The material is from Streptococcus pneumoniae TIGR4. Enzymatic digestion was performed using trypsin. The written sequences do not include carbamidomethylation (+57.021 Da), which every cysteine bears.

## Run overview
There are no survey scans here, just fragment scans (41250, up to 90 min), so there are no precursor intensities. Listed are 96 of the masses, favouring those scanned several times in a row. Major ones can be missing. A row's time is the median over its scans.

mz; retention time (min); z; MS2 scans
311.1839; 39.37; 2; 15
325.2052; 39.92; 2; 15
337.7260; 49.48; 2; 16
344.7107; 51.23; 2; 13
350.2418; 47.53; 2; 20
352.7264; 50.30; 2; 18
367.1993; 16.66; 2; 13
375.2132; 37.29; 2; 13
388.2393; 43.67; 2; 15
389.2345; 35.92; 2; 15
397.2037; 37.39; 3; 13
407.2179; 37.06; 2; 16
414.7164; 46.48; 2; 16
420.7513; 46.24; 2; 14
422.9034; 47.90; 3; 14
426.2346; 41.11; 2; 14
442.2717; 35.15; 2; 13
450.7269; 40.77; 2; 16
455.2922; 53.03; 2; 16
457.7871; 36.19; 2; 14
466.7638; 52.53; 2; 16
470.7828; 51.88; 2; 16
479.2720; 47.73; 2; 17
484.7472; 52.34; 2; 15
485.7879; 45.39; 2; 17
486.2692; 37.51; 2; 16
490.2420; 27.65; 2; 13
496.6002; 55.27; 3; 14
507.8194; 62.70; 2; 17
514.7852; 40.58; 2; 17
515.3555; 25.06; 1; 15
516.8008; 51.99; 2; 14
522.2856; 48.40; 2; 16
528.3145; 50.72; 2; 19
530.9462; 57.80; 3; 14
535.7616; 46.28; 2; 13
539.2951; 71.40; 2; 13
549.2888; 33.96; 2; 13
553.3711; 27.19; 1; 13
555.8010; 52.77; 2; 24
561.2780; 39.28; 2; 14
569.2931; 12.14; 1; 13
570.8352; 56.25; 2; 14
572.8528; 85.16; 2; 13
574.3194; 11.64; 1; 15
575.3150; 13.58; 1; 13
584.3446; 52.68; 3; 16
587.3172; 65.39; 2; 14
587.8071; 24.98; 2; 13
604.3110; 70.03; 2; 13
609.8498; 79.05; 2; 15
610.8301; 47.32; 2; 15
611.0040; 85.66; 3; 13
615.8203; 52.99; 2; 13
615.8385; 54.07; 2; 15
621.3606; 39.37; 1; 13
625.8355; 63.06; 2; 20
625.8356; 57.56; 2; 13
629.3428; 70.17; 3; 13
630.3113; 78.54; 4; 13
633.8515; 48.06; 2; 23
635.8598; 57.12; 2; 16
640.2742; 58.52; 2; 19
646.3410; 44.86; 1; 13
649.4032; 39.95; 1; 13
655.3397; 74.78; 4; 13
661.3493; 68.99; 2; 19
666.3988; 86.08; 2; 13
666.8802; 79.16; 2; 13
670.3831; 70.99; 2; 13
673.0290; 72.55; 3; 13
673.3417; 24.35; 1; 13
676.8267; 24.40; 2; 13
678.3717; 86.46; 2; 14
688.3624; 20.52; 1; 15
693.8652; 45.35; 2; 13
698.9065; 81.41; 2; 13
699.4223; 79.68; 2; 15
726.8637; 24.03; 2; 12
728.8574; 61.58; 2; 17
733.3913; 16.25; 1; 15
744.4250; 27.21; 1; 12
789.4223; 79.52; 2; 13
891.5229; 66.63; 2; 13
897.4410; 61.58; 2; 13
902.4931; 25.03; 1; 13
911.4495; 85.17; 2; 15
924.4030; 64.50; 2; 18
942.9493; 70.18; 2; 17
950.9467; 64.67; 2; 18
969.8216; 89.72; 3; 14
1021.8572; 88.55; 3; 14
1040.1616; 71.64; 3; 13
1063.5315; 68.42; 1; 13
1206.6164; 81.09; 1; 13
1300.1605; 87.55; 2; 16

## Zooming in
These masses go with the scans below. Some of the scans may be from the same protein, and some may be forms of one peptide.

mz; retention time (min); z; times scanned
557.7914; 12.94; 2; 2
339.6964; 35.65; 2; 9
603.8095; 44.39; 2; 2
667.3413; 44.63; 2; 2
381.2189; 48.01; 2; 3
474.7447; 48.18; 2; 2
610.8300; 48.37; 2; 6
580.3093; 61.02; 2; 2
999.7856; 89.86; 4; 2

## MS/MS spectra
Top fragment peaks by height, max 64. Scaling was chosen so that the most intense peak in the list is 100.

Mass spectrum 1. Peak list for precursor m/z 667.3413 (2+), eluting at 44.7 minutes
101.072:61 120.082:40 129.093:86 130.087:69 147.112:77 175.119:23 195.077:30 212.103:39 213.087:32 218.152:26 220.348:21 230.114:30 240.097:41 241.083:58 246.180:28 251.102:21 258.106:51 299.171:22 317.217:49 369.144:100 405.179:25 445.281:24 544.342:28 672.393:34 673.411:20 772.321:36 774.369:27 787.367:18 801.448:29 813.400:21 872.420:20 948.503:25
Assignment: QEQFEQVQAVK, near certain
Fragment ions:
m/z 101.07: a1
m/z 120.08: Imm-F
m/z 130.09: y1-NH3
m/z 147.11: y1
m/z 230.11: a2
m/z 240.10: b2-H2O
m/z 241.08: b2-NH3
m/z 246.18: y2
m/z 258.11: b2
m/z 299.17: internal VQA
m/z 317.22: y3
m/z 369.14: b3-NH3
m/z 445.28: y4
m/z 544.34: y5
m/z 672.39: y6
m/z 772.32: b6-H2O
m/z 801.45: y7
m/z 948.50: y8

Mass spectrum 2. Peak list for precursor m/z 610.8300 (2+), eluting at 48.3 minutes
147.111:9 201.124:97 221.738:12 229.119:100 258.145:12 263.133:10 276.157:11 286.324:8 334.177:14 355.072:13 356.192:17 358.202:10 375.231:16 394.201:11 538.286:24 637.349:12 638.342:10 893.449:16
Assignment: VEVGQAVYVEK, near certain
Fragment ions:
m/z 147.11: y1
m/z 201.12: a2
m/z 229.12: b2
m/z 258.15: y2-H2O
m/z 276.16: y2
m/z 334.18: internal AVY
m/z 356.19: internal VGQA
m/z 358.20: y3-NH3
m/z 375.23: y3
m/z 538.29: y4
m/z 637.35: y5

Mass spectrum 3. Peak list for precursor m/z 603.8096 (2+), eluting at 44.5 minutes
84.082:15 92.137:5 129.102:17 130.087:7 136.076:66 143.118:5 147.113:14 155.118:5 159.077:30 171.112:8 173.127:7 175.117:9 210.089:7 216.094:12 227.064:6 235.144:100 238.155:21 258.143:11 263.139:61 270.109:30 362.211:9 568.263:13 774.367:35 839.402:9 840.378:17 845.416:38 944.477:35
Assignment: YVVAGDGQIRE, very likely
Fragment ions:
m/z 136.08: Imm-Y
m/z 143.12: internal VA-CO
m/z 171.11: internal VA
m/z 235.14: a2
m/z 263.14: b2
m/z 362.21: b3
m/z 774.37: y7
m/z 845.42: y8
m/z 944.48: y9

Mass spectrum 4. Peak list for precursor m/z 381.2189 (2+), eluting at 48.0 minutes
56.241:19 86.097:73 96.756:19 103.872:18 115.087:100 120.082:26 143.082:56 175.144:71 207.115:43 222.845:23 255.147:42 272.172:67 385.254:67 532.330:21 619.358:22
Assignment: AASFLPR, near certain
Fragment ions:
m/z 86.10: Imm-L/I
m/z 115.09: a2
m/z 120.08: Imm-F
m/z 143.08: b2
m/z 255.15: y2-NH3
m/z 272.17: y2
m/z 385.25: y3
m/z 532.33: y4
m/z 619.36: y5

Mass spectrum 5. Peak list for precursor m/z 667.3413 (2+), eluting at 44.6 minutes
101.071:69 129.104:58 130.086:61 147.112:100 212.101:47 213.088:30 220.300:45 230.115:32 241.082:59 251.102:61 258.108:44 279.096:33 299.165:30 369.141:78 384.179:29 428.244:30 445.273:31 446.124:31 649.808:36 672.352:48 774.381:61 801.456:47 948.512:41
Same precursor as scan 1 and at about the same time. The peaks in common include scan 1's b2, y1, y4 and y8.
Assignment: QEQFEQVQAVK, near certain
Fragment ions:
m/z 101.07: a1
m/z 130.09: y1-NH3
m/z 147.11: y1
m/z 230.12: a2
m/z 241.08: b2-NH3
m/z 258.11: b2
m/z 369.14: b3-NH3
m/z 428.24: y4-NH3
m/z 445.27: y4
m/z 948.51: y8

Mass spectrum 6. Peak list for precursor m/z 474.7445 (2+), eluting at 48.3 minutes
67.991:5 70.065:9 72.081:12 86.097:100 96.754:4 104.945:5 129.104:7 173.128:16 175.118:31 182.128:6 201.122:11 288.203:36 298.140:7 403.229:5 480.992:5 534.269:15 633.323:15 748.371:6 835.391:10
Assignment: ISDVMLDR, near certain
Fragment ions:
m/z 72.08: Imm-V
m/z 86.10: Imm-L/I
m/z 173.13: a2
m/z 175.12: y1
m/z 201.12: b2
m/z 298.14: b3-H2O
m/z 403.23: y3
m/z 534.27: y4
m/z 748.37: y6
m/z 835.39: y7

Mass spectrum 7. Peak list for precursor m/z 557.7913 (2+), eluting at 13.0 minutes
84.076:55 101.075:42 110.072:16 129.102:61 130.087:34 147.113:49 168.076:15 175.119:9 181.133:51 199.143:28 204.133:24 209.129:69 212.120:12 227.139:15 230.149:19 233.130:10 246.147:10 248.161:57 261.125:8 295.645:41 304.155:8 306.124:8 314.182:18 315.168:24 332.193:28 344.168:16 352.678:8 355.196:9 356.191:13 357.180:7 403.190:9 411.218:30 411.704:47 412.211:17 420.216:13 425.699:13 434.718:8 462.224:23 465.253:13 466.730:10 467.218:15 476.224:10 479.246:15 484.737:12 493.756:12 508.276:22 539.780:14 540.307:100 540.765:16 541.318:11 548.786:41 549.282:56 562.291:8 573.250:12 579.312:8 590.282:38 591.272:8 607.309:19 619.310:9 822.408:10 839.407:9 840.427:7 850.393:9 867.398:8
Assignment: QGHRQPYTK, near certain
Fragment ions:
m/z 110.07: Imm-H
m/z 129.10: y1-H2O
m/z 130.09: y1-NH3
m/z 147.11: y1
m/z 168.08: b2-H2O
m/z 230.15: y2-H2O
m/z 233.13: internal PY-CO
m/z 248.16: y2
m/z 261.13: internal PY
m/z 295.65: b5-NH3++
m/z 304.16: b5++
m/z 306.12: b3-NH3
m/z 344.17: b6-NH3++
m/z 352.68: b6++
m/z 411.22: y3
m/z 425.70: b7-NH3++
m/z 462.22: b4-NH3
m/z 465.25: y7++
m/z 476.22: b8-NH3++
m/z 479.25: b4
m/z 484.74: b8++
m/z 493.76: y8++
m/z 508.28: y4
m/z 548.79: p-H2O++
m/z 549.28: p-NH3++
m/z 579.31: a5
m/z 590.28: b5-NH3
m/z 607.31: b5
m/z 619.31: y5-NH3
m/z 850.39: b7-NH3

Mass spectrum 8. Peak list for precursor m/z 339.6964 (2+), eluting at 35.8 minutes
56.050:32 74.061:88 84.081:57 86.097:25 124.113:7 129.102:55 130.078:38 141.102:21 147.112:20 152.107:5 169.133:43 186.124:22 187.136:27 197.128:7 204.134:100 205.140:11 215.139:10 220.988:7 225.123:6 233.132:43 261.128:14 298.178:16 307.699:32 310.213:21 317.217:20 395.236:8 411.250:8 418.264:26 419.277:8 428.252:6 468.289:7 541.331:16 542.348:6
Assignment: none found

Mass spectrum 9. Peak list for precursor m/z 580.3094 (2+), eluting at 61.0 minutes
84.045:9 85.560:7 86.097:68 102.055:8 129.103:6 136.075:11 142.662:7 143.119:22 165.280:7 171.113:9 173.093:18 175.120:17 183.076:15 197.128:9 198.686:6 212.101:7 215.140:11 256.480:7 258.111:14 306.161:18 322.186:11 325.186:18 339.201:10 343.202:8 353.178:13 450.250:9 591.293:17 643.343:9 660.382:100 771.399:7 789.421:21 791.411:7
Assignment: EAGLEPIQFR, near certain
Fragment ions:
m/z 84.05: Imm-E-H2O
m/z 86.10: Imm-L/I
m/z 102.06: a1
m/z 143.12: internal GL-CO
m/z 171.11: internal GL
m/z 173.09: a2
m/z 175.12: y1
m/z 183.08: b2-H2O
m/z 258.11: b3
m/z 322.19: y2
m/z 339.20: internal PIQ
m/z 353.18: b4-H2O
m/z 450.25: y3
m/z 660.38: y5
m/z 789.42: y6

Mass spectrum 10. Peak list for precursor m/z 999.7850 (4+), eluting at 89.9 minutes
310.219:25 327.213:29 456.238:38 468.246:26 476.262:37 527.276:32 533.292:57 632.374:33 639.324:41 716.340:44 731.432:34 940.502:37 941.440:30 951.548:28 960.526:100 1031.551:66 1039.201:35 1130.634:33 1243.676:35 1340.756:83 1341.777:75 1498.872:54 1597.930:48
Assignment: LNVEAGQEVTFNEVVLVGGENTVVGTPLVAGATVVGTVEK, very likely
Fragment ions:
m/z 456.24: b4
m/z 476.26: y4
m/z 527.28: b5
m/z 533.29: y5
m/z 731.43: y7
m/z 960.53: y10
m/z 1031.55: y11
m/z 1130.63: y12
m/z 1340.76: y14
m/z 1498.87: y16
m/z 1597.93: y17

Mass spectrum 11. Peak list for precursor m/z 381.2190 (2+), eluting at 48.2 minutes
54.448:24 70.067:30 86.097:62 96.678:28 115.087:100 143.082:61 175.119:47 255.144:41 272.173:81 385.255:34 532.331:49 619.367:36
The same precursor as scan 4 and at about the same time. Recurring here: that scan's b2, y2, y3, y4 and y5.
Assignment: AASFLPR, near certain
Fragment ions:
m/z 70.07: Imm-P
m/z 86.10: Imm-L/I
m/z 115.09: a2
m/z 143.08: b2
m/z 175.12: y1
m/z 255.14: y2-NH3
m/z 272.17: y2
m/z 385.26: y3
m/z 532.33: y4
m/z 619.37: y5

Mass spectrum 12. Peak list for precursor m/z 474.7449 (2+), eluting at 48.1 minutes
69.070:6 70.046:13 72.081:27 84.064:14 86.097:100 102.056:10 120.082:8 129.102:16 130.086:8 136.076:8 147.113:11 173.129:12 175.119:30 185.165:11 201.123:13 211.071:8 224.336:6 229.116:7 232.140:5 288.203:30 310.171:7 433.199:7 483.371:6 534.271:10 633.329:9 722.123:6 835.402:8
Same precursor as scan 6 and at about the same time. Recurring here: that scan's b2, y1, y4 and y7.
Assignment: ISDVMLDR, near certain
Fragment ions:
m/z 72.08: Imm-V
m/z 86.10: Imm-L/I
m/z 173.13: a2
m/z 175.12: y1
m/z 201.12: b2
m/z 229.12: internal LD
m/z 534.27: y4
m/z 633.33: y5
m/z 835.40: y7

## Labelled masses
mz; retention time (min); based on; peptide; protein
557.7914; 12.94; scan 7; QGHRQPYTK; rplU
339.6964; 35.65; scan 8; unassigned; -
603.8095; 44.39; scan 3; YVVAGDGQIRE; proA
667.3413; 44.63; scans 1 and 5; QEQFEQVQAVK; proA
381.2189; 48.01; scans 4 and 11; AASFLPR; proA
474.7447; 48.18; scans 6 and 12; ISDVMLDR; proA
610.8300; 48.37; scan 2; VEVGQAVYVEK; rplU
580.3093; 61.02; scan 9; EAGLEPIQFR; proA
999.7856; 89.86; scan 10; LNVEAGQEVTFNEVVLVGGENTVVGTPLVAGATVVGTVEK; rplU

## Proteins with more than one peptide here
- Scans 1, 3, 4, 5, 6, 9, 11 and 12: 5 peptides of Gamma-glutamyl phosphate reductase (proA, Q97R94). These scans cover residues 5-15, 59-66, 267-273, 284-293 and 410-420 of its 420 residues.
- Scans 2, 7 and 10: 3 peptides of Large ribosomal subunit protein bL21 (rplU, Q97QU4). These scans cover residues 16-66 and 88-96 of its 104 residues.